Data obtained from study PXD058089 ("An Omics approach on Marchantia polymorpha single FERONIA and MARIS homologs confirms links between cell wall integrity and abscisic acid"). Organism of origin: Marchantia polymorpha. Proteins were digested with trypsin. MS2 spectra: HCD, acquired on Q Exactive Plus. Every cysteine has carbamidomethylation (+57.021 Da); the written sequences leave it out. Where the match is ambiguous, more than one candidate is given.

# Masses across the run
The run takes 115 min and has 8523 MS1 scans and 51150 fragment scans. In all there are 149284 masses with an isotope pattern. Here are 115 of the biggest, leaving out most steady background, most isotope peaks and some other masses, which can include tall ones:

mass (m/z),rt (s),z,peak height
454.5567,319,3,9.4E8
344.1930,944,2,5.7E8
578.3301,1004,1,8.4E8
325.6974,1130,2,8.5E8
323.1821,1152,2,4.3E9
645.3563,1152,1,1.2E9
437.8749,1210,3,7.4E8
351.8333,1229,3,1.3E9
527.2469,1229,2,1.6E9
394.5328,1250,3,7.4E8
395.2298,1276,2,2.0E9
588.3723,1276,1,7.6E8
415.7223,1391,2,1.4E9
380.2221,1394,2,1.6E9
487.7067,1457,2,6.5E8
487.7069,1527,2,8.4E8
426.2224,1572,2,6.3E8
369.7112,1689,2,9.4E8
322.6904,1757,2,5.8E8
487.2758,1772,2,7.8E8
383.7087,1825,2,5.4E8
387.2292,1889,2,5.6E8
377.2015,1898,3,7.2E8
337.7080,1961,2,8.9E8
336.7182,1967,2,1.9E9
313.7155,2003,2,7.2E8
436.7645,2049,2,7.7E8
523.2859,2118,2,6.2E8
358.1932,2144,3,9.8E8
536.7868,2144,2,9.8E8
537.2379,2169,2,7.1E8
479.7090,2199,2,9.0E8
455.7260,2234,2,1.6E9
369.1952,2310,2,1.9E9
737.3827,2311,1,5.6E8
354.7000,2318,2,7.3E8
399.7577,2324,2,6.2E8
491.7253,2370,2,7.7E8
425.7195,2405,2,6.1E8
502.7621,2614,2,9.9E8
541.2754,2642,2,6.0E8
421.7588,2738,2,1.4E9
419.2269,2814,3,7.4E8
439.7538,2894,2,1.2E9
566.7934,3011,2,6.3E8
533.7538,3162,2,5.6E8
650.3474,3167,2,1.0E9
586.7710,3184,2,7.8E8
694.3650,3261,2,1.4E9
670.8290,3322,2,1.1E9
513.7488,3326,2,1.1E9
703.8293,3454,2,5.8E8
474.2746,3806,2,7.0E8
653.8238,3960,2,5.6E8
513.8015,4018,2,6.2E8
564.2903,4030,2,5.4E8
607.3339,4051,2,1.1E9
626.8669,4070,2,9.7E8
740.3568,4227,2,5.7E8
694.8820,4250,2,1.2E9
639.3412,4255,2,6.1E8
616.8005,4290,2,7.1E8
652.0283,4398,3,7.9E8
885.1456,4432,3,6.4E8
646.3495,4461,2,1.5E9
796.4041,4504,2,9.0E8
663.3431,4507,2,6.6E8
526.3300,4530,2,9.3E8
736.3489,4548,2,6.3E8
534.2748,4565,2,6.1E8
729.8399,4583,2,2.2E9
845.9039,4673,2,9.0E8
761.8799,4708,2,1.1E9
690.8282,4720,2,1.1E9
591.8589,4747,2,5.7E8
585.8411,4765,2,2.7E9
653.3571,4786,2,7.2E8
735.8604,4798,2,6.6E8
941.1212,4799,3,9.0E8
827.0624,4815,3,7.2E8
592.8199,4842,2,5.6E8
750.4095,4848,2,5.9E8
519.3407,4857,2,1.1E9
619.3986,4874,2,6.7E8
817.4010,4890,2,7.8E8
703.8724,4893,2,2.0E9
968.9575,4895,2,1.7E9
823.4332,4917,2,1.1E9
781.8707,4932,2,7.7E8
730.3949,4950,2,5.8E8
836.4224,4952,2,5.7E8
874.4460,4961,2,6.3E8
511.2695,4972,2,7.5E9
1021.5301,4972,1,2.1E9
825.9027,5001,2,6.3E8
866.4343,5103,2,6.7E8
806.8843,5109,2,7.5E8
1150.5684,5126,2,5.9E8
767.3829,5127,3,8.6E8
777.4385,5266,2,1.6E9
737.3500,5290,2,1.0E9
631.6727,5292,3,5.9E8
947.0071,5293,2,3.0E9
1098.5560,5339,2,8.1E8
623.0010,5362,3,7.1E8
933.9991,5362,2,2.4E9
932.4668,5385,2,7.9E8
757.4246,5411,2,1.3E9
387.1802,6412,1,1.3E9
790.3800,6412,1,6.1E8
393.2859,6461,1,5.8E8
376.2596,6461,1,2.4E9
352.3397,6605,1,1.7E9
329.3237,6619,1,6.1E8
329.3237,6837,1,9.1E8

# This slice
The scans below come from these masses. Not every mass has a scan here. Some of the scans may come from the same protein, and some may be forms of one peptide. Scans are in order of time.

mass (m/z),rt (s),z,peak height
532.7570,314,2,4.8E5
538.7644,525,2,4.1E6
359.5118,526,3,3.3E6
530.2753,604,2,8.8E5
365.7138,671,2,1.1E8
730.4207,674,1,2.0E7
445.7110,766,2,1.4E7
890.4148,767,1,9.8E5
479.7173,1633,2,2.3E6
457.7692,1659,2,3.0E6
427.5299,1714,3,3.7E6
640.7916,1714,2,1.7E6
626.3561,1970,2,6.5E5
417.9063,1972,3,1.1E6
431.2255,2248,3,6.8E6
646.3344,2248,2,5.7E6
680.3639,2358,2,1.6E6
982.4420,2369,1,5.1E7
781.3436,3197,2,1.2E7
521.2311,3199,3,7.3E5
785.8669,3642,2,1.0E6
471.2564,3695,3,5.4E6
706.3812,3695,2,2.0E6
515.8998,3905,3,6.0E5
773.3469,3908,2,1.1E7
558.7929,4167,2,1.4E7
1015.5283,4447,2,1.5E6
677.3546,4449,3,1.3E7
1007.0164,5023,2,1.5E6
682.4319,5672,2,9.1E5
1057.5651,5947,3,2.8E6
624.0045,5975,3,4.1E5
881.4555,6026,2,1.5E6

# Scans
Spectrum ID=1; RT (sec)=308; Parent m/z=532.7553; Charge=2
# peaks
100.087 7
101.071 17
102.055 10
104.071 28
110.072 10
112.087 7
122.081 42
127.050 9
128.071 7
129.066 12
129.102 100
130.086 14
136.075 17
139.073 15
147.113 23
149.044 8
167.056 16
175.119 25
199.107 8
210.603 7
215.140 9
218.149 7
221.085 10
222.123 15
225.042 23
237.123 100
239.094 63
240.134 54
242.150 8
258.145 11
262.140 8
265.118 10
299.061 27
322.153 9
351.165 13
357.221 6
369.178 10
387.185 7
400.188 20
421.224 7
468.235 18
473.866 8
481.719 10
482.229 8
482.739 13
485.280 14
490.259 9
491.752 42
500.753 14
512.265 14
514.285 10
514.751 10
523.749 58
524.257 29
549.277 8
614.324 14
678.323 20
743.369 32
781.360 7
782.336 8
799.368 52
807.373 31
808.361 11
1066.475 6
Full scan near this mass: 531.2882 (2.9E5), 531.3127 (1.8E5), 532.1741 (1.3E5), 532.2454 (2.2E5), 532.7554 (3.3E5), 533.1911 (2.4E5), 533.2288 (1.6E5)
Possible identities:
1) EKEEQVM[Oxidation]R (prob. 0.98)
Source protein: MATH domain-containing protein (AXG93_4510s1050, A0A176WFE5)
Assigned peaks: prec-H2O++ = 523.749 | b2-H2O+ = 240.134 | b6+ = 743.369 | y6+ = 807.373 | y1+ = 175.119 | y5+ = 678.323 | y7++ = 468.235 | imm(Q) = 101.071 | y5-CH4SO+ = 614.324 | prec-CH4SO++ = 500.753 | y4-CH4SO+ = 485.280 | b2+ = 258.145 | b3-H2O+ = 369.178 | a1+ = 102.055 | y2+ = 322.153 | y4+ = 549.277 | b3+ = 387.185 | imm(R-NH3) = 112.087 | y3+ = 421.224

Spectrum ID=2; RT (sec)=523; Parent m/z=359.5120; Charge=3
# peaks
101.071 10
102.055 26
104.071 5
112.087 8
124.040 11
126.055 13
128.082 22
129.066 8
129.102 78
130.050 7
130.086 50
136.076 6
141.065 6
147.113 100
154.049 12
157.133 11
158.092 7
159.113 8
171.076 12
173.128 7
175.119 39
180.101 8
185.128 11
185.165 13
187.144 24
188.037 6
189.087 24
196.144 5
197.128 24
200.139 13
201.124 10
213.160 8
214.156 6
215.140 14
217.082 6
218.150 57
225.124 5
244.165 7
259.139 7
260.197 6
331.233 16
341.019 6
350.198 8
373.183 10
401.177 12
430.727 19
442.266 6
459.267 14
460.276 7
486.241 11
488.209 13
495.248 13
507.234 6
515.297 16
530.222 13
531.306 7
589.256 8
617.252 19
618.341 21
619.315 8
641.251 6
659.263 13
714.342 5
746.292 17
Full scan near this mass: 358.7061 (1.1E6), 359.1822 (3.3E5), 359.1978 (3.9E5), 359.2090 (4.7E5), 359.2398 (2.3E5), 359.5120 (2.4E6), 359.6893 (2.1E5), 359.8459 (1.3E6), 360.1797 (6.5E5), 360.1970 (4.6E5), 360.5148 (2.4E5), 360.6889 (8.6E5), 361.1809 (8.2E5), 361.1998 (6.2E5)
Possible identities:
1) SERDEEIAK (prob. 0.99)
Source protein: MATH domain-containing protein (AXG93_4510s1050, A0A176WFE5)
Assigned peaks: y1+ = 147.113 | y1-H2O+ = 129.102 | y2+ = 218.150 | y1-NH3+ = 130.086 | imm(E) = 102.055 | a2+ = 189.087 | b5+ = 617.252 | y7++ = 430.727 | b6+ = 746.292 | y3+ = 331.233 | y8++ = 495.248 | y2-H2O+ = 200.139 | ERDE internal = 530.222 | b4+ = 488.209 | ERD internal = 401.177 | y8-H2O++ = 486.241 | y2-NH3+ = 201.124 | b3+ = 373.183 | imm(R-NH3) = 112.087 | a5+ = 589.256 | y4+ = 460.276 | y4-H2O+ = 442.266 | b2+ = 217.082

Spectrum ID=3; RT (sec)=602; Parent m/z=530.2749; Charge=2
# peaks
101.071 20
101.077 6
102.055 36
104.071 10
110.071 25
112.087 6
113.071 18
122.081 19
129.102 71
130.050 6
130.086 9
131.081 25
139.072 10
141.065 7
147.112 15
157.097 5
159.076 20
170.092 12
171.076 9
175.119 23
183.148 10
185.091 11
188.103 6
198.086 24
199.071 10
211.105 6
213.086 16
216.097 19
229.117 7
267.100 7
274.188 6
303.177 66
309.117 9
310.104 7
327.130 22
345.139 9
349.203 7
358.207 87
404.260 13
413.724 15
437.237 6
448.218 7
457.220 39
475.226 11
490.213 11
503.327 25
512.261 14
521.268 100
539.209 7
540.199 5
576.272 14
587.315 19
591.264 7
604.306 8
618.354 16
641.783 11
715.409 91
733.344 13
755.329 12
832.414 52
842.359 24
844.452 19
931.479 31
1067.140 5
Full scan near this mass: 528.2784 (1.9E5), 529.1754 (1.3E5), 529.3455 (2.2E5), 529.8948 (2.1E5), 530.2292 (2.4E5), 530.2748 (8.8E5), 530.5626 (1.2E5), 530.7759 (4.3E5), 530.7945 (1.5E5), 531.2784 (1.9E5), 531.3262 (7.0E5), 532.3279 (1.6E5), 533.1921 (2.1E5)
Possible identities:
1) QSEPDVTRK (prob. 0.99)
Source protein: Serine/threonine-protein phosphatase (AXG93_4295s1900, A0A176WBC8)
Assigned peaks: prec-H2O++ = 521.268 | y6+ = 715.409 | y6++ = 358.207 | y1-H2O+ = 129.102 | b8++ = 457.220 | imm(E) = 102.055 | y8+ = 931.479 | y4+ = 503.327 | b2-H2O+ = 198.086 | b3-H2O+ = 327.130 | a1+ = 101.071 | b2+ = 216.097 | y7+ = 844.452 | y5+ = 618.354 | PD internal = 213.086 | y7-H2O++ = 413.724 | y1+ = 147.112 | y3+ = 404.260 | PD-CO internal = 185.091 | b2-NH3+ = 199.071 | y1-NH3+ = 130.086 | b3+ = 345.139 | y6-H2O++ = 349.203 | b8-H2O++ = 448.218 | b5-H2O+ = 539.209 | imm(R-NH3) = 112.087 | a2+ = 188.103

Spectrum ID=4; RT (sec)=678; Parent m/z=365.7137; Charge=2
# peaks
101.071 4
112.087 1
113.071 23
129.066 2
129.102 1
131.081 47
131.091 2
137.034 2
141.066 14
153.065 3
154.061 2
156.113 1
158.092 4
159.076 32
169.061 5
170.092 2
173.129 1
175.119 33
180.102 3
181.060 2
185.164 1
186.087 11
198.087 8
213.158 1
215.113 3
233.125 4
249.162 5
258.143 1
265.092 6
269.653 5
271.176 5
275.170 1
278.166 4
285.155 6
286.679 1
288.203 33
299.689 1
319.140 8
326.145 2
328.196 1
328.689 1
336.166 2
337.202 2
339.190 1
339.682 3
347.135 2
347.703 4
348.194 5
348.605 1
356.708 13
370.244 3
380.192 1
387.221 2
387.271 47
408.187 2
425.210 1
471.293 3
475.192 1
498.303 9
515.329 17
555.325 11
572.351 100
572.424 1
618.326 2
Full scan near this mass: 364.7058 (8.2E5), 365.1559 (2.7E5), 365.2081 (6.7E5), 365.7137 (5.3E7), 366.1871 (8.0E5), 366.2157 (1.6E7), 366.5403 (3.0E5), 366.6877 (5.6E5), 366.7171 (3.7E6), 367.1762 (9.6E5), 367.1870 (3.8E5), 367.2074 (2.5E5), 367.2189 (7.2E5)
Possible identities:
1) GTGQVIR (prob. 0.99)
Source protein: Ribosomal protein (Mp_1g07500, A0AAF6AMK8)
Assigned peaks: y5+ = 572.351 | a2+ = 131.081 | y3+ = 387.271 | y2+ = 288.203 | y1+ = 175.119 | b2+ = 159.076 | y4+ = 515.329 | b2-H2O+ = 141.066 | prec-H2O++ = 356.708 | GQ internal = 186.087 | y5-NH3+ = 555.325 | y4-NH3+ = 498.303 | b3-H2O+ = 198.087 | GQV internal = 285.155 | y2-NH3+ = 271.176 | imm(Q) = 101.071 | y1-NH3+ = 158.092 | y5-NH3++ = 278.166 | y3-NH3+ = 370.244 | b4-H2O+ = 326.145 | y6++ = 337.202 | y6-NH3++ = 328.689 | imm(R-NH3) = 112.087 | VI-CO internal = 185.164 | y6-H2O++ = 328.196 | y5++ = 286.679 | b5-H2O+ = 425.210 | VI internal = 213.158

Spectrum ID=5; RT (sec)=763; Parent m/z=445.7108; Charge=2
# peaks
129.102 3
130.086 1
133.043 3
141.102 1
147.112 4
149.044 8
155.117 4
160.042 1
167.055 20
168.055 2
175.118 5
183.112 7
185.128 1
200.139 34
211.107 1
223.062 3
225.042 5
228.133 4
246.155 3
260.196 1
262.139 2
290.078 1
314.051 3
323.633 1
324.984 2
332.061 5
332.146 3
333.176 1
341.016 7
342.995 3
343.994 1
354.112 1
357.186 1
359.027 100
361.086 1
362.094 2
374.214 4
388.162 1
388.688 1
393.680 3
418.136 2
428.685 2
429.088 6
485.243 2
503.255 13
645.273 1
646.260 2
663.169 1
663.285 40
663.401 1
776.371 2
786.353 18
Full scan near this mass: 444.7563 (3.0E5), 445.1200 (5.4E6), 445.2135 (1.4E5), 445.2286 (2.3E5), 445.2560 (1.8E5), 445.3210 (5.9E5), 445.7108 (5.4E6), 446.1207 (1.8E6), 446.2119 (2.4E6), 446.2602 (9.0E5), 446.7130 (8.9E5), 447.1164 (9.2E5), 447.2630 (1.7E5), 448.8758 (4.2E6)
Possible identities:
1) NLCEQAR (prob. 0.99)
Source protein: Serine/threonine-protein phosphatase (AXG93_4295s1900, A0A176WBC8)
Assigned peaks: y5+ = 663.285 | a2+ = 200.139 | y4+ = 503.255 | y1+ = 175.118 | y3+ = 374.214 | b2+ = 228.133 | imm(C(cam)) = 133.043 | y2+ = 246.155 | y5++ = 332.146 | y6+ = 776.371 | y5-NH3+ = 646.260 | CEQ internal = 418.136 | y4-H2O+ = 485.243 | y3-NH3+ = 357.186 | y6++ = 388.688 | b2-NH3+ = 211.107 | y5-NH3++ = 323.633 | b3+ = 388.162

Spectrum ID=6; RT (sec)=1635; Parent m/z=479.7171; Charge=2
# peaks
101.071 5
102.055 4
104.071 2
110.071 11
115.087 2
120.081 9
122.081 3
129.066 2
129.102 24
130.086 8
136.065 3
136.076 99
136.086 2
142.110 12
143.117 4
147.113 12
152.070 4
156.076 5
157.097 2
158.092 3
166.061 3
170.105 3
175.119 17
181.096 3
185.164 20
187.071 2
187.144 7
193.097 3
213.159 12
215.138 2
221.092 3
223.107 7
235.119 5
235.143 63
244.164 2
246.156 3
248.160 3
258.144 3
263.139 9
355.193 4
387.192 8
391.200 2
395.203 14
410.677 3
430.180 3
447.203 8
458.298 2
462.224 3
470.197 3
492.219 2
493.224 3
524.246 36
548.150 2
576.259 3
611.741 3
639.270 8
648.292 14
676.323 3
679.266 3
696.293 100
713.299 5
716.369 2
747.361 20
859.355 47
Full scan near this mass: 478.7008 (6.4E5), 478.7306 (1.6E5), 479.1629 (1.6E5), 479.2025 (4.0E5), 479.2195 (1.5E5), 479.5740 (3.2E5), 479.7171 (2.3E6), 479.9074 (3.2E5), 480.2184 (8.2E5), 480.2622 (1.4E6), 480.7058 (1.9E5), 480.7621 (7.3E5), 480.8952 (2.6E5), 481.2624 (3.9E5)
Possible identities:
1) VYGDEGYR (prob. 0.99)
Source protein: MATH domain-containing protein (AXG93_4510s1050, A0A176WFE5)
Assigned peaks: y6+ = 696.293 | imm(Y) = 136.076 | a2+ = 235.143 | y7+ = 859.355 | y4+ = 524.246 | y1+ = 175.119 | y3+ = 395.203 | b2+ = 263.139 | y5+ = 639.270 | imm(E) = 102.055 | YG internal = 221.092 | y7++ = 430.180 | y6-NH3+ = 679.266 | y1-NH3+ = 158.092 | YG-CO internal = 193.097 | EG internal = 187.071

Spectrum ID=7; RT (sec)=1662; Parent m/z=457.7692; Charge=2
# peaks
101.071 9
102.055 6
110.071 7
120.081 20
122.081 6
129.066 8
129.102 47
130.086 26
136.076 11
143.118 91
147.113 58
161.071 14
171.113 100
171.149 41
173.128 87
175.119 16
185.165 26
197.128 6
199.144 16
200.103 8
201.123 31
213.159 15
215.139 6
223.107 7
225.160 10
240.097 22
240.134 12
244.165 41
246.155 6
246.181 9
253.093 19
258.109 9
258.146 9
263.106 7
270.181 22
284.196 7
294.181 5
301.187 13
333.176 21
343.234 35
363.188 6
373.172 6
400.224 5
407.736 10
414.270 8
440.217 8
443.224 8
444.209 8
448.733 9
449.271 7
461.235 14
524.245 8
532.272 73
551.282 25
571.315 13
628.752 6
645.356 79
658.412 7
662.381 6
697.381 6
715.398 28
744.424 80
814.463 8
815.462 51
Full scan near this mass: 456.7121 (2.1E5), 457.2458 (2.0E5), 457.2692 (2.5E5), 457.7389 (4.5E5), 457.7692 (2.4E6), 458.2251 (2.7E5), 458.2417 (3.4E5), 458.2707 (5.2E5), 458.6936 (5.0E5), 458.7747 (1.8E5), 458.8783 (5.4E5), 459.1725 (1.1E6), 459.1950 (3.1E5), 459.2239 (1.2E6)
Possible identities:
1) VAVLAQGEK (prob. 0.99)
Source protein: Ribosomal protein (Mp_1g07500, A0AAF6AMK8)
Assigned peaks: b2+ = 171.113 | a2+ = 143.118 | y7+ = 744.424 | y6+ = 645.356 | y5+ = 532.272 | y1+ = 147.113 | y8+ = 815.462 | y1-H2O+ = 129.102 | VL-CO internal = 185.165 | y1-NH3+ = 130.086 | b3+ = 270.181 | y3+ = 333.176 | VL internal = 213.159 | y4+ = 461.235 | imm(Q) = 101.071 | y2-H2O+ = 258.146 | y4-NH3+ = 444.209 | AQ internal = 200.103 | y4-H2O+ = 443.224 | AVL internal = 284.196 | imm(E) = 102.055

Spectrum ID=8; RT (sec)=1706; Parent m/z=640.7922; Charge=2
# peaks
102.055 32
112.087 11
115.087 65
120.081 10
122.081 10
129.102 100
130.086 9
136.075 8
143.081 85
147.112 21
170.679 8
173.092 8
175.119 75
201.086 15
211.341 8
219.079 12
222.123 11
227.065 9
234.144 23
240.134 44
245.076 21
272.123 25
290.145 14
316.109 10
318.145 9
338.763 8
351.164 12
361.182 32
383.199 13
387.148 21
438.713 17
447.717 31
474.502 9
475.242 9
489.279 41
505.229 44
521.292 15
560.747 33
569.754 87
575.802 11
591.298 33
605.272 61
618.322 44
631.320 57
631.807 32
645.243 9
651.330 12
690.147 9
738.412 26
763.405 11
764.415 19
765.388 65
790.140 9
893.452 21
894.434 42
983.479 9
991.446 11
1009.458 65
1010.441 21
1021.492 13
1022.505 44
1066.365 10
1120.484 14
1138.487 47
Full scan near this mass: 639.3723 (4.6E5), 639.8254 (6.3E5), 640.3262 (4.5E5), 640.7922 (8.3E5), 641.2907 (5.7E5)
Possible identities:
1) AAEDEFEKADR (prob. 0.99)
Source protein: Proton pump-interactor 1 (AXG93_4280s1100, A0A176WN40)
Assigned peaks: y9++ = 569.754 | b2+ = 143.081 | y1+ = 175.119 | y6+ = 765.388 | y8+ = 1009.458 | a2+ = 115.087 | y10++ = 605.272 | y9+ = 1138.487 | y8++ = 505.229 | y5+ = 618.322 | y7+ = 894.434 | y4+ = 489.279 | y9-H2O++ = 560.747 | imm(E) = 102.055 | y3+ = 361.182 | y7++ = 447.717 | b3+ = 272.123 | b4+ = 387.148 | ED internal = 245.076 | y7-H2O++ = 438.713 | AE internal = 201.086 | y2+ = 290.145 | y9-H2O+ = 1120.484 | y6++ = 383.199 | b9+ = 991.446 | imm(R-NH3) = 112.087 | imm(F) = 120.081 | b6-H2O+ = 645.243 | ED-H2O internal = 227.065 | AE-CO internal = 173.092

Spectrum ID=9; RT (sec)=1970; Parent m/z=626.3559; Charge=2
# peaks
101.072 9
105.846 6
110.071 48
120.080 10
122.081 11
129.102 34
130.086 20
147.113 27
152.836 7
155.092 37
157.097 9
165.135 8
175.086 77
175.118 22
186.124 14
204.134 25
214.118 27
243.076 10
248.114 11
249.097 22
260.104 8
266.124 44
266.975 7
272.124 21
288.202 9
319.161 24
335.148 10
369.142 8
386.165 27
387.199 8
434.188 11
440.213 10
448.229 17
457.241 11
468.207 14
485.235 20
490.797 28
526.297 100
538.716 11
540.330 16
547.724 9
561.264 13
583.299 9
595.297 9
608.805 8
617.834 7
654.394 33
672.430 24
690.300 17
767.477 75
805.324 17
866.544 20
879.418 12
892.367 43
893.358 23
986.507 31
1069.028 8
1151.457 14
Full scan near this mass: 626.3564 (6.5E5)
Possible identities:
1) GDVNVLKPGPGAK (prob. 0.98)
Source protein: Glycosyltransferase family 14 protein (AXG93_400s1020, A0A176WP70)
Assigned peaks: y6+ = 526.297 | y8+ = 767.477 | y1-H2O+ = 129.102 | y7+ = 654.394 | y10++ = 490.797 | y1+ = 147.113 | b4+ = 386.165 | b3+ = 272.124 | y1-NH3+ = 130.086 | b5+ = 485.235 | y9+ = 866.544 | y11++ = 540.330 | b5-NH3+ = 468.207 | a5+ = 457.241 | b4-NH3+ = 369.142

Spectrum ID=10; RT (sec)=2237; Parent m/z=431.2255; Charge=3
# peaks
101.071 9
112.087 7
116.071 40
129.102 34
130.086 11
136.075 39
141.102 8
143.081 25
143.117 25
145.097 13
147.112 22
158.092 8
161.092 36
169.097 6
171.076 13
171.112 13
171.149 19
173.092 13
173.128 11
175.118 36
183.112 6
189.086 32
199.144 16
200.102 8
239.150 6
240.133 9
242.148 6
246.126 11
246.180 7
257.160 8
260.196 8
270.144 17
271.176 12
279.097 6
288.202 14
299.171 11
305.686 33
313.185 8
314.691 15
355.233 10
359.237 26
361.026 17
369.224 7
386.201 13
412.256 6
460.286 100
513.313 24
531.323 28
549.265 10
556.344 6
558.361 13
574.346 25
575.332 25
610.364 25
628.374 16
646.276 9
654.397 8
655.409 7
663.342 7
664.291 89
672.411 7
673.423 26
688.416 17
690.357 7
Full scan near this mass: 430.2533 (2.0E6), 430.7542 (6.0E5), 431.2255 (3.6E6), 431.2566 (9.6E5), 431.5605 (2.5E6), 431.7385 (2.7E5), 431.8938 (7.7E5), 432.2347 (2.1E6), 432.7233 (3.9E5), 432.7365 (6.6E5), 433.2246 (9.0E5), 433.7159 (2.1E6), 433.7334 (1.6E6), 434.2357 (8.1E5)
Possible identities:
1) KQEYDPATAIR (prob. 0.99)
Source protein: Ribosomal protein (Mp_1g07500, A0AAF6AMK8)
Assigned peaks: y4+ = 460.286 | b5+ = 664.291 | imm(Y) = 136.075 | y1+ = 175.118 | y6-H2O++ = 305.686 | y5+ = 531.323 | y3+ = 359.237 | y6-H2O+ = 610.364 | y5-H2O+ = 513.313 | PAT internal = 270.144 | y6+ = 628.374 | y6++ = 314.691 | y2+ = 288.202 | AT internal = 173.092 | b3+ = 386.201 | AT-CO internal = 145.097 | y2-NH3+ = 271.176 | b4+ = 549.265 | b2-NH3+ = 240.133 | b5-H2O+ = 646.276 | imm(Q) = 101.071 | PA-CO internal = 141.102 | b2+ = 257.160 | y1-NH3+ = 158.092 | imm(R-NH3) = 112.087 | PA internal = 169.097 | b2-H2O+ = 239.150 | YD internal = 279.097

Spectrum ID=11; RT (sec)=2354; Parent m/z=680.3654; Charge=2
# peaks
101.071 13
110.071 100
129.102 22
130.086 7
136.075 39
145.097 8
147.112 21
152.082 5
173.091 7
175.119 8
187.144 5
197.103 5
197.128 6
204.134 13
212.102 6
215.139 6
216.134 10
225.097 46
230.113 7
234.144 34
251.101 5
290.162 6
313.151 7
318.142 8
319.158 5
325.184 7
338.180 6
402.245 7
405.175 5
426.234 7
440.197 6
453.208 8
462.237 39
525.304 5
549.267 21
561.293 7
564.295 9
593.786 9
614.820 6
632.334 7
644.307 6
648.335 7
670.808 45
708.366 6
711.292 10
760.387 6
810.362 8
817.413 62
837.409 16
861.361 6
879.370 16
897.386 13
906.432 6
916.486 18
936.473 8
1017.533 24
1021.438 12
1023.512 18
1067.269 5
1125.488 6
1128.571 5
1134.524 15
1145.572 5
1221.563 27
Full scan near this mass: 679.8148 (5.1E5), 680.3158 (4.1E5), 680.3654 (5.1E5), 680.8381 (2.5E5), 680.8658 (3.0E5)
Possible identities:
1) LTQTVGQTEGGLR (prob. 0.99)
Source protein: MATH domain-containing protein (AXG93_4510s1050, A0A176WFE5)
Assigned peaks: y8+ = 817.413 | y10+ = 1017.533 | y9+ = 916.486 | imm(Q) = 101.071 | y11-H2O++ = 564.295 | y1+ = 175.119 | b4-H2O+ = 426.234 | y4+ = 402.245 | b3-H2O+ = 325.184 | y6+ = 632.334 | y7+ = 760.387 | b2-H2O+ = 197.128 | b2+ = 215.139 | y12-H2O++ = 614.820 | b5-H2O+ = 525.304 | y11+ = 1145.572 | y11-NH3+ = 1128.571 | a2+ = 187.144
Looks chimeric with: HSLDEEVSPMSK/2 at m/z 679.82, with y1+ = 147.112 | b2+ = 225.097 | y2+ = 234.144 | b3+ = 338.180 | b4+ = 453.208 | y4+ = 462.237 | y5+ = 549.267 | y6+ = 648.335 | b6+ = 711.292 | b7+ = 810.362 | b8+ = 897.386 | b10+ = 1125.488 | y10+ = 1134.524 | y11+ = 1221.563

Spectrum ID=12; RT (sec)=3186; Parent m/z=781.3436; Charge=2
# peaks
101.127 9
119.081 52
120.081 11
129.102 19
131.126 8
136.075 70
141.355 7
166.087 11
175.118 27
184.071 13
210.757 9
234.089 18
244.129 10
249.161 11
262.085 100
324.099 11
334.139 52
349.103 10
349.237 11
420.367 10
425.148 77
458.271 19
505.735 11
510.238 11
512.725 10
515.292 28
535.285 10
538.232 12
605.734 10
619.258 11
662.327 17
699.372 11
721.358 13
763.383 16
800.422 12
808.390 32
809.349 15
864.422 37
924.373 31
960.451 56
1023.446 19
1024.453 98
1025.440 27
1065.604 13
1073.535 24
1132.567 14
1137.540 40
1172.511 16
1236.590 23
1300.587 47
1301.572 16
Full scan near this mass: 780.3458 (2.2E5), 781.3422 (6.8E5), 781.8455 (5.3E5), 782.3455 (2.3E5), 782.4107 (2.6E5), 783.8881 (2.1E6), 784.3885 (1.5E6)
Possible identities:
1) TCYLCTTM[Oxidation]GPSVR (prob. 0.99)
Source protein: Ribosomal protein (Mp_1g07500, A0AAF6AMK8)
Assigned peaks: b2+ = 262.085 | y9+ = 1024.453 | b3+ = 425.148 | imm(Y) = 136.075 | y9-CH4SO+ = 960.451 | y10+ = 1137.540 | y8+ = 864.422 | y5+ = 515.292 | y1+ = 175.118 | y10-CH4SO+ = 1073.535 | y4+ = 458.271 | a2+ = 234.089 | y6+ = 662.327 | y8-CH4SO+ = 800.422 | b4+ = 538.232 | y7-CH4SO+ = 699.372 | CY internal = 324.099 | a4+ = 510.238 | y9++ = 512.725

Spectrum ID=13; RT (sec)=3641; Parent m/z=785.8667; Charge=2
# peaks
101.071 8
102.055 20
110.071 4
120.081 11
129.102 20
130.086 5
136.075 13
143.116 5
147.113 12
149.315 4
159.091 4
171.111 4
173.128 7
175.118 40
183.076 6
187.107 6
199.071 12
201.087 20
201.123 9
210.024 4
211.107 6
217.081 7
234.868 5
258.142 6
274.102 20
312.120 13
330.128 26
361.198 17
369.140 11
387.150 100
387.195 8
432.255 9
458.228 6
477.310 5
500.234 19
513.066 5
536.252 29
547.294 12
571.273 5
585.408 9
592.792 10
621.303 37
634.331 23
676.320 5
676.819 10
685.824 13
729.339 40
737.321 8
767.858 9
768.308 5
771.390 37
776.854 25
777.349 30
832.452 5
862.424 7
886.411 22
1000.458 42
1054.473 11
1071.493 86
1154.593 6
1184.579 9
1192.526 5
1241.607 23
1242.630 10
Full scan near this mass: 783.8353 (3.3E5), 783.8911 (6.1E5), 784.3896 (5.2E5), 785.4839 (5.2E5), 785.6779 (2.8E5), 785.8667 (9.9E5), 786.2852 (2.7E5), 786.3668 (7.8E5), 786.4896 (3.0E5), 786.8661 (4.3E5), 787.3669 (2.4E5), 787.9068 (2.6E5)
Possible identities:
1) [Acetyl]-ASEGIANDHSSVWR (prob. 0.99)
Source protein: Alpha/beta hydrolase fold-3 domain-containing protein (AXG93_2139s1100, A0A176WK79)
Assigned peaks: b4+ = 387.150 | y9+ = 1071.493 | y8+ = 1000.458 | y1+ = 175.118 | y13++ = 729.339 | y11++ = 621.303 | y6+ = 771.390 | prec-NH3++ = 777.349 | y9++ = 536.252 | b3+ = 330.128 | prec-H2O++ = 776.854 | y5+ = 634.331 | y11+ = 1241.607 | y7+ = 886.411 | SEG internal = 274.102 | b2+ = 201.087 | imm(E) = 102.055 | b5+ = 500.234 | y2+ = 361.198 | y12++ = 685.824 | b3-H2O+ = 312.120 | y4+ = 547.294 | SE-H2O internal = 199.071 | y9-NH3+ = 1054.473 | b4-H2O+ = 369.140 | y12-H2O++ = 676.819 | y10++ = 592.792 | y10+ = 1184.579 | SE internal = 217.081 | SV internal = 187.107 | b2-H2O+ = 183.076 | b6+ = 571.273 | GI-CO internal = 143.116 | b12-H2O+ = 1192.526 | imm(H) = 110.071 | GI internal = 171.111 | imm(W) = 159.091

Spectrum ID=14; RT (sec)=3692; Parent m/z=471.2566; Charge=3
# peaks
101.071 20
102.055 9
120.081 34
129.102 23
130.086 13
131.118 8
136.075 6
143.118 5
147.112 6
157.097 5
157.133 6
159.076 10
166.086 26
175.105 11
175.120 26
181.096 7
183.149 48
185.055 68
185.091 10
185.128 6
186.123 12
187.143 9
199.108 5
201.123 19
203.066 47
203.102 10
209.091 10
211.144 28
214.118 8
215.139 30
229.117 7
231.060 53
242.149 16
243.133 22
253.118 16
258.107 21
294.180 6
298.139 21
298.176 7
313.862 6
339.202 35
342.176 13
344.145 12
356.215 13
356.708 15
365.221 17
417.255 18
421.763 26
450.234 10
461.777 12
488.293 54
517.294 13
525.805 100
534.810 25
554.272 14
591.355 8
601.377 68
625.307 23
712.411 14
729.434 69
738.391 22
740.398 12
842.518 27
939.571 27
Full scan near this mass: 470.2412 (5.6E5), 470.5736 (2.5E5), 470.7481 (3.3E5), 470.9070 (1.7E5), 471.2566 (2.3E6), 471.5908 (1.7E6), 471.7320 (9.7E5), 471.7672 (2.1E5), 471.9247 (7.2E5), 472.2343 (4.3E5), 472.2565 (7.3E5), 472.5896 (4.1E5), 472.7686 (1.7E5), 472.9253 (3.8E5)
Possible identities:
1) DDIEPLQLANKR (prob. 0.99)
Source protein: Proton pump-interactor 1 (AXG93_4280s1100, A0A176WN40)
Assigned peaks: y9-H2O++ = 525.805 | y6+ = 729.434 | y5+ = 601.377 | y4+ = 488.293 | b2+ = 231.060 | PL-CO internal = 183.149 | a2+ = 203.066 | PLQ internal = 339.202 | IE-CO internal = 215.139 | PL internal = 211.144 | y7+ = 842.518 | y8+ = 939.571 | y1+ = 175.120 | y7++ = 421.763 | y9++ = 534.810 | IE internal = 243.133 | imm(Q) = 101.071 | DI-CO internal = 201.123 | y3+ = 417.255 | y6++ = 365.221 | LQ internal = 242.149 | y6-NH3++ = 356.708 | y6-NH3+ = 712.411 | y8-NH3++ = 461.777 | b3+ = 344.145 | imm(E) = 102.055 | y10++ = 591.355 | DI internal = 229.117 | LA-CO internal = 157.133 | LA internal = 185.128

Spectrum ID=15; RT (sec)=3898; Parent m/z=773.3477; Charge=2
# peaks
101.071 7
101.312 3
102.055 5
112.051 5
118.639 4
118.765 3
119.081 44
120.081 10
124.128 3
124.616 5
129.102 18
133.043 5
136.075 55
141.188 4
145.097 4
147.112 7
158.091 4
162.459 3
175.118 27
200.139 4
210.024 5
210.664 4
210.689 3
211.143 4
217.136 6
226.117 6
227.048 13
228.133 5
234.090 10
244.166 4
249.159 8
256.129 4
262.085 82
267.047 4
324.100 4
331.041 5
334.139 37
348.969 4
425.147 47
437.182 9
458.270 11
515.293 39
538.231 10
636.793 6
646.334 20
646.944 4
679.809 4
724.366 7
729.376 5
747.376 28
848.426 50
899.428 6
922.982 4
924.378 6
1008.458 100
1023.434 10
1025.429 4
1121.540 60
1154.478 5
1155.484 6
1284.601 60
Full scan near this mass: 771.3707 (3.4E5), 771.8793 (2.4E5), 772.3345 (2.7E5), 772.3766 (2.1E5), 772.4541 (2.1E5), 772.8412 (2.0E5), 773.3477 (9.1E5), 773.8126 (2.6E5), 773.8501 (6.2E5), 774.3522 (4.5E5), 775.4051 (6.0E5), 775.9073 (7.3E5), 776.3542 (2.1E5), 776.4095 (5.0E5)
Relative to scan 12, the neutral mass is about 15.99 Da lighter. Recurring here: scan 12's b2+, b3+, b4+, y1+, y4+ and y5+. Shifted by that mass: that scan's y6+ to 646.334, y8+ to 848.426, y9+ to 1008.458, y10+ to 1121.540.
Possible identities:
1) TCYLCTTMGPSVR (prob. 0.99)
Source protein: Ribosomal protein (Mp_1g07500, A0AAF6AMK8)
Assigned peaks: y9+ = 1008.458 | b2+ = 262.085 | y11+ = 1284.601 | y10+ = 1121.540 | imm(Y) = 136.075 | y8+ = 848.426 | b3+ = 425.147 | y5+ = 515.293 | y7+ = 747.376 | y1+ = 175.118 | y6+ = 646.334 | y4+ = 458.270 | a2+ = 234.090 | b4+ = 538.231 | CYL internal = 437.182 | imm(C(cam)) = 133.043 | y7-H2O+ = 729.376 | y1-NH3+ = 158.091 | CY internal = 324.100

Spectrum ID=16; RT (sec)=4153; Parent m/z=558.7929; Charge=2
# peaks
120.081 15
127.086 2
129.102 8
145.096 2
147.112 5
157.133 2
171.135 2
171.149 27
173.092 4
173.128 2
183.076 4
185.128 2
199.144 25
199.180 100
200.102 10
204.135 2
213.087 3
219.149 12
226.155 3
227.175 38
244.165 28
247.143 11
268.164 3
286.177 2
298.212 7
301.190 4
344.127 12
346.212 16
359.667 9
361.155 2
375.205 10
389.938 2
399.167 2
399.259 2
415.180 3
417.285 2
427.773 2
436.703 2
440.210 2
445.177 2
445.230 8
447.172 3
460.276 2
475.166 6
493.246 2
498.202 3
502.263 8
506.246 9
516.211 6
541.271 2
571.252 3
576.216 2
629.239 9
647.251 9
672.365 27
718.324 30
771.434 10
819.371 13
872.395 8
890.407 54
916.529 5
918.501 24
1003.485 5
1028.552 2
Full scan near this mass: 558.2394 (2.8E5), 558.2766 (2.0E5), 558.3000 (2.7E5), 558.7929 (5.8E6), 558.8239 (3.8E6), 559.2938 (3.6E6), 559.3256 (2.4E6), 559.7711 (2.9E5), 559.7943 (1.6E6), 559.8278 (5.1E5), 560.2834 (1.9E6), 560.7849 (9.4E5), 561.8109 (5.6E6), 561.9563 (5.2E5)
Possible identities:
1) LIATPDMMPK (prob. 0.99)
Source protein: Ribosomal protein (Mp_1g07500, A0AAF6AMK8)
Assigned peaks: a2+ = 199.180 | y8+ = 890.407 | b2+ = 227.175 | y6+ = 718.324 | y2+ = 244.165 | y7+ = 819.371 | PDM internal = 344.127 | y3+ = 375.205 | y4+ = 506.246 | y6++ = 359.667 | y1-H2O+ = 129.102 | y8-H2O+ = 872.395 | b3+ = 298.212 | PDMM internal = 475.166 | y9+ = 1003.485 | y1+ = 147.112 | AT internal = 173.092 | PD internal = 213.087 | y2-H2O+ = 226.155 | IAT-H2O internal = 268.164 | IA internal = 185.128 | TPDM internal = 445.177 | y8-H2O++ = 436.703 | y9-H2O++ = 493.246 | IAT internal = 286.177 | b4+ = 399.259 | AT-CO internal = 145.096 | IA-CO internal = 157.133
Looks chimeric with: VVFVLGGPGSGK/2 at m/z 558.82, with b2+ = 199.144 | y2+ = 204.135 | b3+ = 346.212 | y6+ = 502.263 | y8+ = 672.365 | y9+ = 771.434 | y10+ = 918.501

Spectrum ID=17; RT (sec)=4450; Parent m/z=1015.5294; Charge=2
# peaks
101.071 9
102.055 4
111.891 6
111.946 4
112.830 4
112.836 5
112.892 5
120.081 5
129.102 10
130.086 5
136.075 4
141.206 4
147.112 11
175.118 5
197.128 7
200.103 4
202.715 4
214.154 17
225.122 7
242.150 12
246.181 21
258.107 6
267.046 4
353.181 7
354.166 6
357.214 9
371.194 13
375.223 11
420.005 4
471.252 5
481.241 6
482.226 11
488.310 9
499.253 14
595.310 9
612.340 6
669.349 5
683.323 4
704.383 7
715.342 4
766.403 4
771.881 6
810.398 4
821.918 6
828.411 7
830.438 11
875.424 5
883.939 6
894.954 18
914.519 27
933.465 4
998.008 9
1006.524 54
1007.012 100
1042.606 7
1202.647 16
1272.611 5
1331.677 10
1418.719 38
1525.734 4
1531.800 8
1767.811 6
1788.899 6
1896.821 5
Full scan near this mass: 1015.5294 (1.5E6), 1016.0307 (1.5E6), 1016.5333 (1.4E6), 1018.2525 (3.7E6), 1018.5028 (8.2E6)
Possible identities:
1) QIEQLSECKPLSEIEVK (prob. 0.99)
Source protein: Serine/threonine-protein phosphatase (AXG93_4295s1900, A0A176WBC8)
Assigned peaks: prec-NH3++ = 1007.012 | prec-H2O++ = 1006.524 | y12+ = 1418.719 | y8+ = 914.519 | y2+ = 246.181 | y15++ = 894.954 | a2+ = 214.154 | y10+ = 1202.647 | b4+ = 499.253 | b3+ = 371.194 | b2+ = 242.150 | b4-NH3+ = 482.226 | y3+ = 375.223 | y14++ = 830.438 | y1+ = 147.112 | y11+ = 1331.677 | y1-H2O+ = 129.102 | b5-NH3+ = 595.310 | y4+ = 488.310 | y3-H2O+ = 357.214 | a1+ = 101.071 | y13+ = 1531.800 | b7+ = 828.411 | b2-NH3+ = 225.122 | y9+ = 1042.606 | y6+ = 704.383 | b3-H2O+ = 353.181 | b15-H2O++ = 883.939 | b5+ = 612.340 | y14-NH3++ = 821.918 | b13++ = 771.881 | b4-H2O+ = 481.241 | y15+ = 1788.899 | b3-NH3+ = 354.166 | EQ internal = 258.107 | y1-NH3+ = 130.086 | PLSEIE internal = 669.349 | b13-NH3+ = 1525.734 | b16-H2O++ = 933.465 | b7-H2O+ = 810.398 | y13++ = 766.403 | imm(E) = 102.055

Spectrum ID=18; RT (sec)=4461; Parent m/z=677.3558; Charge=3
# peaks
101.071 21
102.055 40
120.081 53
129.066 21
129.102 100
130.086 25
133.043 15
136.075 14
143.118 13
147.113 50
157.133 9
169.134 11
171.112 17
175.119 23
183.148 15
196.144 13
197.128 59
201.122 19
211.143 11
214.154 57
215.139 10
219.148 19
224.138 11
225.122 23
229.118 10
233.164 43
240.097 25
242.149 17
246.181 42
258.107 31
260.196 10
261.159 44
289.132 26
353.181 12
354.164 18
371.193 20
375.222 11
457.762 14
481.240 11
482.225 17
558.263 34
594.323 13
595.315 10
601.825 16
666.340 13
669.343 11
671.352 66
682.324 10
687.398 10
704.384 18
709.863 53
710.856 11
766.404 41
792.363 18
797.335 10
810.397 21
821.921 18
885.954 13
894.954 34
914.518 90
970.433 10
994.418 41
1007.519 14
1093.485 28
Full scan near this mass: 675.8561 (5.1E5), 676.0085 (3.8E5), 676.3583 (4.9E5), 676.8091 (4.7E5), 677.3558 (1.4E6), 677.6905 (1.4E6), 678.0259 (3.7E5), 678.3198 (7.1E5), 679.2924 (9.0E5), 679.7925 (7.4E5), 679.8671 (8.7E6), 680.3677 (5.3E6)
Same neutral mass as scan 17, in a different charge state and at about the same time. The peaks in common include scan 17's b3+, y1+, y2+, y3+, y6+, y8+, y13++ and y15++.
Possible identities:
1) QIEQLSECKPLSEIEVK (prob. 0.99)
Source protein: Serine/threonine-protein phosphatase (AXG93_4295s1900, A0A176WBC8)
Assigned peaks: y1-H2O+ = 129.102 | y8+ = 914.518 | prec-H2O+++ = 671.352 | a2+ = 214.154 | y12++ = 709.863 | y1+ = 147.113 | y2+ = 246.181 | y13++ = 766.404 | imm(E) = 102.055 | y15++ = 894.954 | EQ internal = 258.107 | CK internal = 289.132 | y1-NH3+ = 130.086 | EQ-H2O internal = 240.097 | b2-NH3+ = 225.122 | a1+ = 101.071 | b7-H2O+ = 810.397 | b3+ = 371.193 | LS internal = 201.122 | y14-NH3++ = 821.921 | y6+ = 704.384 | b3-NH3+ = 354.164 | b4-NH3+ = 482.225 | b2+ = 242.149 | y10++ = 601.825 | imm(C(cam)) = 133.043 | PL-CO internal = 183.148 | y8++ = 457.762 | y11++ = 666.340 | b5-H2O+ = 594.323 | y15-H2O++ = 885.954 | b3-H2O+ = 353.181 | PLSEIE internal = 669.343 | y3+ = 375.222 | b4-H2O+ = 481.240 | b2-H2O+ = 224.138 | PL internal = 211.143 | EV internal = 229.118 | b8-H2O+ = 970.433

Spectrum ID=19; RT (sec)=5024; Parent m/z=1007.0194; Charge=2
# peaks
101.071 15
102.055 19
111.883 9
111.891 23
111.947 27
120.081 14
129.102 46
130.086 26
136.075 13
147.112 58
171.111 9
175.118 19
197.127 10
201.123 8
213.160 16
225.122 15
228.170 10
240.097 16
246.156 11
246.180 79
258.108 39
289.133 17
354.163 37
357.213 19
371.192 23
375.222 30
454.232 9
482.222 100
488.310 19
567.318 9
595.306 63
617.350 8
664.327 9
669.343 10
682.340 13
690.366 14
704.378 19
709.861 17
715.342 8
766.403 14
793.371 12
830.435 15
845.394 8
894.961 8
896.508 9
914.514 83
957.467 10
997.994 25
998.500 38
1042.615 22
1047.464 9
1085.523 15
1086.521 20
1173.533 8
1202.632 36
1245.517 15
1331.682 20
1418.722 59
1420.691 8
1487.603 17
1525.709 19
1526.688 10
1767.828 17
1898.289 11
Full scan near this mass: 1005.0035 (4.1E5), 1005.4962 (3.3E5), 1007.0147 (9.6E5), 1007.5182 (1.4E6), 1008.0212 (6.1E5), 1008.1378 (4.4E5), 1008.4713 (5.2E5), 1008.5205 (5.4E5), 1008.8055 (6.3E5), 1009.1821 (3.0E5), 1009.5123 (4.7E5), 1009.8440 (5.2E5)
Relative to scan 17, this peptide measures about 17.02 Da lighter. Shared peaks include that scan's y8+, y9+, y10+, y11+, y12+, y13++, y14++ and y15++. Shifted by that mass: that scan's b4+ to 482.222, b5+ to 595.306.
Possible identities:
1) [Gln->pyro-Glu]-QIEQLSECKPLSEIEVK (prob. 0.99)
Source protein: Serine/threonine-protein phosphatase (AXG93_4295s1900, A0A176WBC8)
Assigned peaks: b4+ = 482.222 | y8+ = 914.514 | y2+ = 246.180 | b5+ = 595.306 | y12+ = 1418.722 | y1+ = 147.112 | y1-H2O+ = 129.102 | EQ internal = 258.108 | prec-NH3++ = 998.500 | b3+ = 354.163 | y10+ = 1202.632 | y3+ = 375.222 | y1-NH3+ = 130.086 | prec-H2O++ = 997.994 | IEQ internal = 371.192 | y9+ = 1042.615 | y11+ = 1331.682 | y6+ = 704.378 | imm(E) = 102.055 | b13+ = 1525.709 | y4+ = 488.310 | y3-H2O+ = 357.213 | y12++ = 709.861 | b15+ = 1767.828 | CK internal = 289.133 | EQ-H2O internal = 240.097 | imm(Q) = 101.071 | b2+ = 225.122 | y14++ = 830.435 | y13++ = 766.403 | b6+ = 682.340 | b7-H2O+ = 793.371 | y2-H2O+ = 228.170 | PLSEIE internal = 669.343 | a2+ = 197.127 | b6-H2O+ = 664.327 | y8-H2O+ = 896.508 | y5+ = 617.350 | LS internal = 201.123 | y15++ = 894.961

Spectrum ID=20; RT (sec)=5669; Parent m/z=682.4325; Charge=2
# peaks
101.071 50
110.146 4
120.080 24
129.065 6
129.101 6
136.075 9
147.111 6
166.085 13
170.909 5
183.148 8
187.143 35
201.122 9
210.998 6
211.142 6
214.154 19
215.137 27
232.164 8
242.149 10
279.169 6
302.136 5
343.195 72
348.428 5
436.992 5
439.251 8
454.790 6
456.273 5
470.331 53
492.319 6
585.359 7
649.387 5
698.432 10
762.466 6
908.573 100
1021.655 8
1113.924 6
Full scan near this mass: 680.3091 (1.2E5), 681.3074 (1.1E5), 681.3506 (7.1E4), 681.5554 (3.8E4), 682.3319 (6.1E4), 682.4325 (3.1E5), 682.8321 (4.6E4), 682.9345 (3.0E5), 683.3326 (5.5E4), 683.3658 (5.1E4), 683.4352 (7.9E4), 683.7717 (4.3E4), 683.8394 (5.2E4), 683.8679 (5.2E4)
Possible identities:
1) TLQIPIIDPLLK (prob. 0.99)
Source protein: ENT domain-containing protein (AXG93_2415s1070, A0A176VUP1)
Assigned peaks: y8+ = 908.573 | b3+ = 343.195 | y4+ = 470.331 | imm(Q) = 101.071 | a2+ = 187.143 | b2+ = 215.137 | LQ-CO internal = 214.154 | LQ internal = 242.149 | y6+ = 698.432 | IP-CO internal = 183.148 | y9+ = 1021.655 | b4-NH3+ = 439.251 | y5+ = 585.359 | IP internal = 211.142 | y8++ = 454.790 | b7-NH3+ = 762.466 | y1+ = 147.111 | y1-H2O+ = 129.101 | b4+ = 456.273 | b6-NH3+ = 649.387

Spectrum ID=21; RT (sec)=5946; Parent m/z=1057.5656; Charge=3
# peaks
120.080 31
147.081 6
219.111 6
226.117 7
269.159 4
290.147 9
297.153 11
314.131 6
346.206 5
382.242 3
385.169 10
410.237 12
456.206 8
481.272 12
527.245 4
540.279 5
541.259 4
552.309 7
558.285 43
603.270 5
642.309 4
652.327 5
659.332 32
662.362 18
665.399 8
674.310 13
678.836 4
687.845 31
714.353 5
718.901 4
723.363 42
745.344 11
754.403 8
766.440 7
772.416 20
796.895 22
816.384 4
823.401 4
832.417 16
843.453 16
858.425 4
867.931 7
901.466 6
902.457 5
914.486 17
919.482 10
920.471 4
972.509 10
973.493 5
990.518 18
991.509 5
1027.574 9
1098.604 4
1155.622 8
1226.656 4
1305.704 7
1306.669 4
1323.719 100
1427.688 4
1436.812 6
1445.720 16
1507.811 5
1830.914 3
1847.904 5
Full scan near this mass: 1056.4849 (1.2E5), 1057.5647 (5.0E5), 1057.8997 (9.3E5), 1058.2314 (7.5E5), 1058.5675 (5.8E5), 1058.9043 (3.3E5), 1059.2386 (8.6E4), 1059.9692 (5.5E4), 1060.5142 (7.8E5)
Possible identities:
1) QTGTGITIFAPTDAAFAALPAGALAALTPDQAK (prob. 0.90)
Source protein: FAS1 domain-containing protein (AXG93_2167s1130, A0A176W425)
Assigned peaks: y14+ = 1323.719 | b6+ = 558.285 | b7+ = 659.332 | imm(F) = 120.080 | b8+ = 772.416 | y14++ = 662.362 | b10+ = 990.518 | y9+ = 914.486 | y8+ = 843.453 | b15+ = 1445.720 | PAGAL internal = 410.237 | PAGALA internal = 481.272 | PAGA internal = 297.153 | b10-H2O+ = 972.509 | b9+ = 919.482 | APTD internal = 385.169 | y10+ = 1027.574 | AAF internal = 290.147 | y12+ = 1155.622 | PTDAA internal = 456.206 | b8-H2O+ = 754.403 | y14-H2O+ = 1305.704 | PAG internal = 226.117 | PTD internal = 314.131 | b9-H2O+ = 901.466 | FA internal = 219.111 | y15+ = 1436.812 | PTDAAF internal = 603.270 | b6-H2O+ = 540.279 | b9-NH3+ = 902.457 | y3+ = 346.206 | b10-NH3+ = 973.493 | y15++ = 718.901 | y13+ = 1226.656 | b7-NH3+ = 642.309 | b6-NH3+ = 541.259 | y11+ = 1098.604 | b19-NH3+ = 1830.914

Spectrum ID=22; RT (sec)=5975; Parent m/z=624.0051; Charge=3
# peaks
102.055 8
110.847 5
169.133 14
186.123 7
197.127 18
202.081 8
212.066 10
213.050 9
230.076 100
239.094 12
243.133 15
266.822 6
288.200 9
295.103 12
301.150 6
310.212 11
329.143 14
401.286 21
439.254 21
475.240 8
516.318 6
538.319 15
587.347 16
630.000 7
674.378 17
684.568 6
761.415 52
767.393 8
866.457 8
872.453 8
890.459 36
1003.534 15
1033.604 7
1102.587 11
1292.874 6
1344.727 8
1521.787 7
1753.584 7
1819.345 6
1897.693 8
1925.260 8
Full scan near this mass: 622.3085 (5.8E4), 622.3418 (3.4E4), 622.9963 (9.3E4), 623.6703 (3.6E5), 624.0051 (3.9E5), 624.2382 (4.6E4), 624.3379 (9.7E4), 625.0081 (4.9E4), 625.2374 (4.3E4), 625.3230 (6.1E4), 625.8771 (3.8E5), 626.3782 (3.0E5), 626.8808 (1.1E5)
Possible identities:
1) DNVPVLEVLESSADILR at M+1 (prob. 0.99)
Source protein: Hexosyltransferase (AXG93_3810s1190, A0A176VCY2)
Assigned peaks: b2+ = 230.076 | y7+ = 761.415 | y8+ = 890.459 | y3+ = 401.286 | PVLE internal = 439.254 | VP internal = 197.127 | y6+ = 674.378 | y5+ = 587.347 | PVLEV internal = 538.319 | LE internal = 243.133 | y9+ = 1003.534 | b3+ = 329.143 | VP-CO internal = 169.133 | PVL internal = 310.212 | b2-H2O+ = 212.066 | b2-NH3+ = 213.050 | y2+ = 288.200 | a2+ = 202.081 | y12+ = 1344.727 | imm(E) = 102.055 | b8+ = 866.457 | b7+ = 767.393 | a3+ = 301.150

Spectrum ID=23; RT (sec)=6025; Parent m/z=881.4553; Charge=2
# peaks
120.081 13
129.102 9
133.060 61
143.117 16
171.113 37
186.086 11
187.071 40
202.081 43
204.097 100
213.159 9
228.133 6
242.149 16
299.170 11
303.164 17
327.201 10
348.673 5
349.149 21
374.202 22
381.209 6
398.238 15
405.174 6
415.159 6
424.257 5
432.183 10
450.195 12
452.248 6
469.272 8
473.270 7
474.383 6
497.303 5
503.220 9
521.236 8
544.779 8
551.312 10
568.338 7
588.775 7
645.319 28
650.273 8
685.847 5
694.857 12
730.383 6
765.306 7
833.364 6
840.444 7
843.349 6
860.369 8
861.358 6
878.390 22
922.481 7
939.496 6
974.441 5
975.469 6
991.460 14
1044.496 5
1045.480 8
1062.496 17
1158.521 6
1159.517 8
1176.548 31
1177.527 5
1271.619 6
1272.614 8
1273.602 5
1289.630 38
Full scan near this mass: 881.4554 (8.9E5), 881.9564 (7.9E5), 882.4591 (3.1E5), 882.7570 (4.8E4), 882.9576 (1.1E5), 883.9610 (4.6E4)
Possible identities:
1) SNFTAEDLLANLVAVAN (prob. 0.99)
Source protein: Ribosomal protein (Mp_1g07500, A0AAF6AMK8)
Assigned peaks: y2+ = 204.097 | y1+ = 133.060 | b2+ = 202.081 | y2-NH3+ = 187.071 | b12+ = 1289.630 | VA internal = 171.113 | b11+ = 1176.548 | y4+ = 374.202 | b8+ = 878.390 | b3+ = 349.149 | b10+ = 1062.496 | y3+ = 303.164 | AVA internal = 242.149 | VA-CO internal = 143.117 | ANLV internal = 398.238 | b9+ = 991.460 | imm(F) = 120.081 | b4+ = 450.195 | y2-H2O+ = 186.086 | LAN internal = 299.170 | b4-H2O+ = 432.183 | NLV internal = 327.201 | b5-H2O+ = 503.220 | LV internal = 213.159 | b12-NH3+ = 1272.614 | b5+ = 521.236 | b6+ = 650.273 | b11-NH3+ = 1159.517 | b8-H2O+ = 860.369 | b10-NH3+ = 1045.480 | b7+ = 765.306 | y5+ = 473.270 | b8-NH3+ = 861.358 | b12-H2O+ = 1271.619 | NL internal = 228.133 | b10-H2O+ = 1044.496 | b9-NH3+ = 974.441

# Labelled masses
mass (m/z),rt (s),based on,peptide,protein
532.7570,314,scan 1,EKEEQVM[Oxidation]R,MATH domain-containing protein (A0A176WFE5)
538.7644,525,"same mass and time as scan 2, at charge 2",SERDEEIAK,MATH domain-containing protein (A0A176WFE5)
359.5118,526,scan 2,SERDEEIAK,MATH domain-containing protein (A0A176WFE5)
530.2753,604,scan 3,QSEPDVTRK,Serine/threonine-protein phosphatase (A0A176WBC8)
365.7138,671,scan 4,GTGQVIR,Ribosomal protein (A0AAF6AMK8)
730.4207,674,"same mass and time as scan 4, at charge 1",GTGQVIR,Ribosomal protein (A0AAF6AMK8)
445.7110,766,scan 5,NLCEQAR,Serine/threonine-protein phosphatase (A0A176WBC8)
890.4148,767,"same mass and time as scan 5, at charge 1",NLCEQAR,Serine/threonine-protein phosphatase (A0A176WBC8)
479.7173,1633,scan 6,VYGDEGYR,MATH domain-containing protein (A0A176WFE5)
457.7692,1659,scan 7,VAVLAQGEK,Ribosomal protein (A0AAF6AMK8)
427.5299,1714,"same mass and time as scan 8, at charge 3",AAEDEFEKADR,Proton pump-interactor 1 (A0A176WN40)
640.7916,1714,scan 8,AAEDEFEKADR,Proton pump-interactor 1 (A0A176WN40)
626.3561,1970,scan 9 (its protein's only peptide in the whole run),GDVNVLKPGPGAK,Glycosyltransferase family 14 protein (A0A176WP70) (rests on one peptide)
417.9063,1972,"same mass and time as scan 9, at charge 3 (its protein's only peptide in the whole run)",GDVNVLKPGPGAK,Glycosyltransferase family 14 protein (A0A176WP70) (rests on one peptide)
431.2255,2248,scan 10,KQEYDPATAIR,Ribosomal protein (A0AAF6AMK8)
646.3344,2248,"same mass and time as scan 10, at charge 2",KQEYDPATAIR,Ribosomal protein (A0AAF6AMK8)
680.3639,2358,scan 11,LTQTVGQTEGGLR,MATH domain-containing protein (A0A176WFE5)
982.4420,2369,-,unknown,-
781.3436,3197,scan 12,TCYLCTTM[Oxidation]GPSVR,Ribosomal protein (A0AAF6AMK8)
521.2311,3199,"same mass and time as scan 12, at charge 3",TCYLCTTM[Oxidation]GPSVR,Ribosomal protein (A0AAF6AMK8)
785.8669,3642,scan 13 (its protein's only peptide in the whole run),[Acetyl]-ASEGIANDHSSVWR,Alpha/beta hydrolase fold-3 domain-containing protein (A0A176WK79) (rests on one peptide)
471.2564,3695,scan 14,DDIEPLQLANKR,Proton pump-interactor 1 (A0A176WN40)
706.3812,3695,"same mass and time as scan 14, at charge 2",DDIEPLQLANKR,Proton pump-interactor 1 (A0A176WN40)
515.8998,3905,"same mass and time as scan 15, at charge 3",TCYLCTTMGPSVR,Ribosomal protein (A0AAF6AMK8)
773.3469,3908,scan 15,TCYLCTTMGPSVR,Ribosomal protein (A0AAF6AMK8)
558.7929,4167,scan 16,LIATPDMMPK,Ribosomal protein (A0AAF6AMK8)
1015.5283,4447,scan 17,QIEQLSECKPLSEIEVK,Serine/threonine-protein phosphatase (A0A176WBC8)
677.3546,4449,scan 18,QIEQLSECKPLSEIEVK,Serine/threonine-protein phosphatase (A0A176WBC8)
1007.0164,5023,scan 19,[Gln->pyro-Glu]-QIEQLSECKPLSEIEVK,Serine/threonine-protein phosphatase (A0A176WBC8)
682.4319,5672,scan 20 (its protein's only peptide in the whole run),TLQIPIIDPLLK,ENT domain-containing protein (A0A176VUP1) (rests on one peptide)
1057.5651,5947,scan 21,QTGTGITIFAPTDAAFAALPAGALAALTPDQAK,FAS1 domain-containing protein (A0A176W425)
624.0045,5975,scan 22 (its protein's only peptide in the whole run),DNVPVLEVLESSADILR at M+1,Hexosyltransferase (A0A176VCY2) (rests on one peptide)
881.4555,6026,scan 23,SNFTAEDLLANLVAVAN,Ribosomal protein (A0AAF6AMK8)

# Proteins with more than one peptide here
- Scans 1, 2, 6 and 11: 4 peptides of MATH domain-containing protein (AXG93_4510s1050, A0A176WFE5). These scans cover residues 1288-1295, 1435-1443 and 1525-1545 of its 1679 residues.
- Scans 3, 5, 17, 18 and 19: 3 peptides of Serine/threonine-protein phosphatase (AXG93_4295s1900, A0A176WBC8). These scans cover residues 10-33 and 292-300 of its 306 residues.
- Scans 4, 7, 10, 12, 15, 16 and 23: 6 peptides of Ribosomal protein (Mp_1g07500, A0AAF6AMK8). These scans cover residues 106-116, 156-171, 202-211, 266-282 and 299-311 of its 325 residues.
- Scans 8 and 14: 2 peptides of Proton pump-interactor 1 (AXG93_4280s1100, A0A176WN40). These scans cover residues 246-257 and 364-374 of its 742 residues.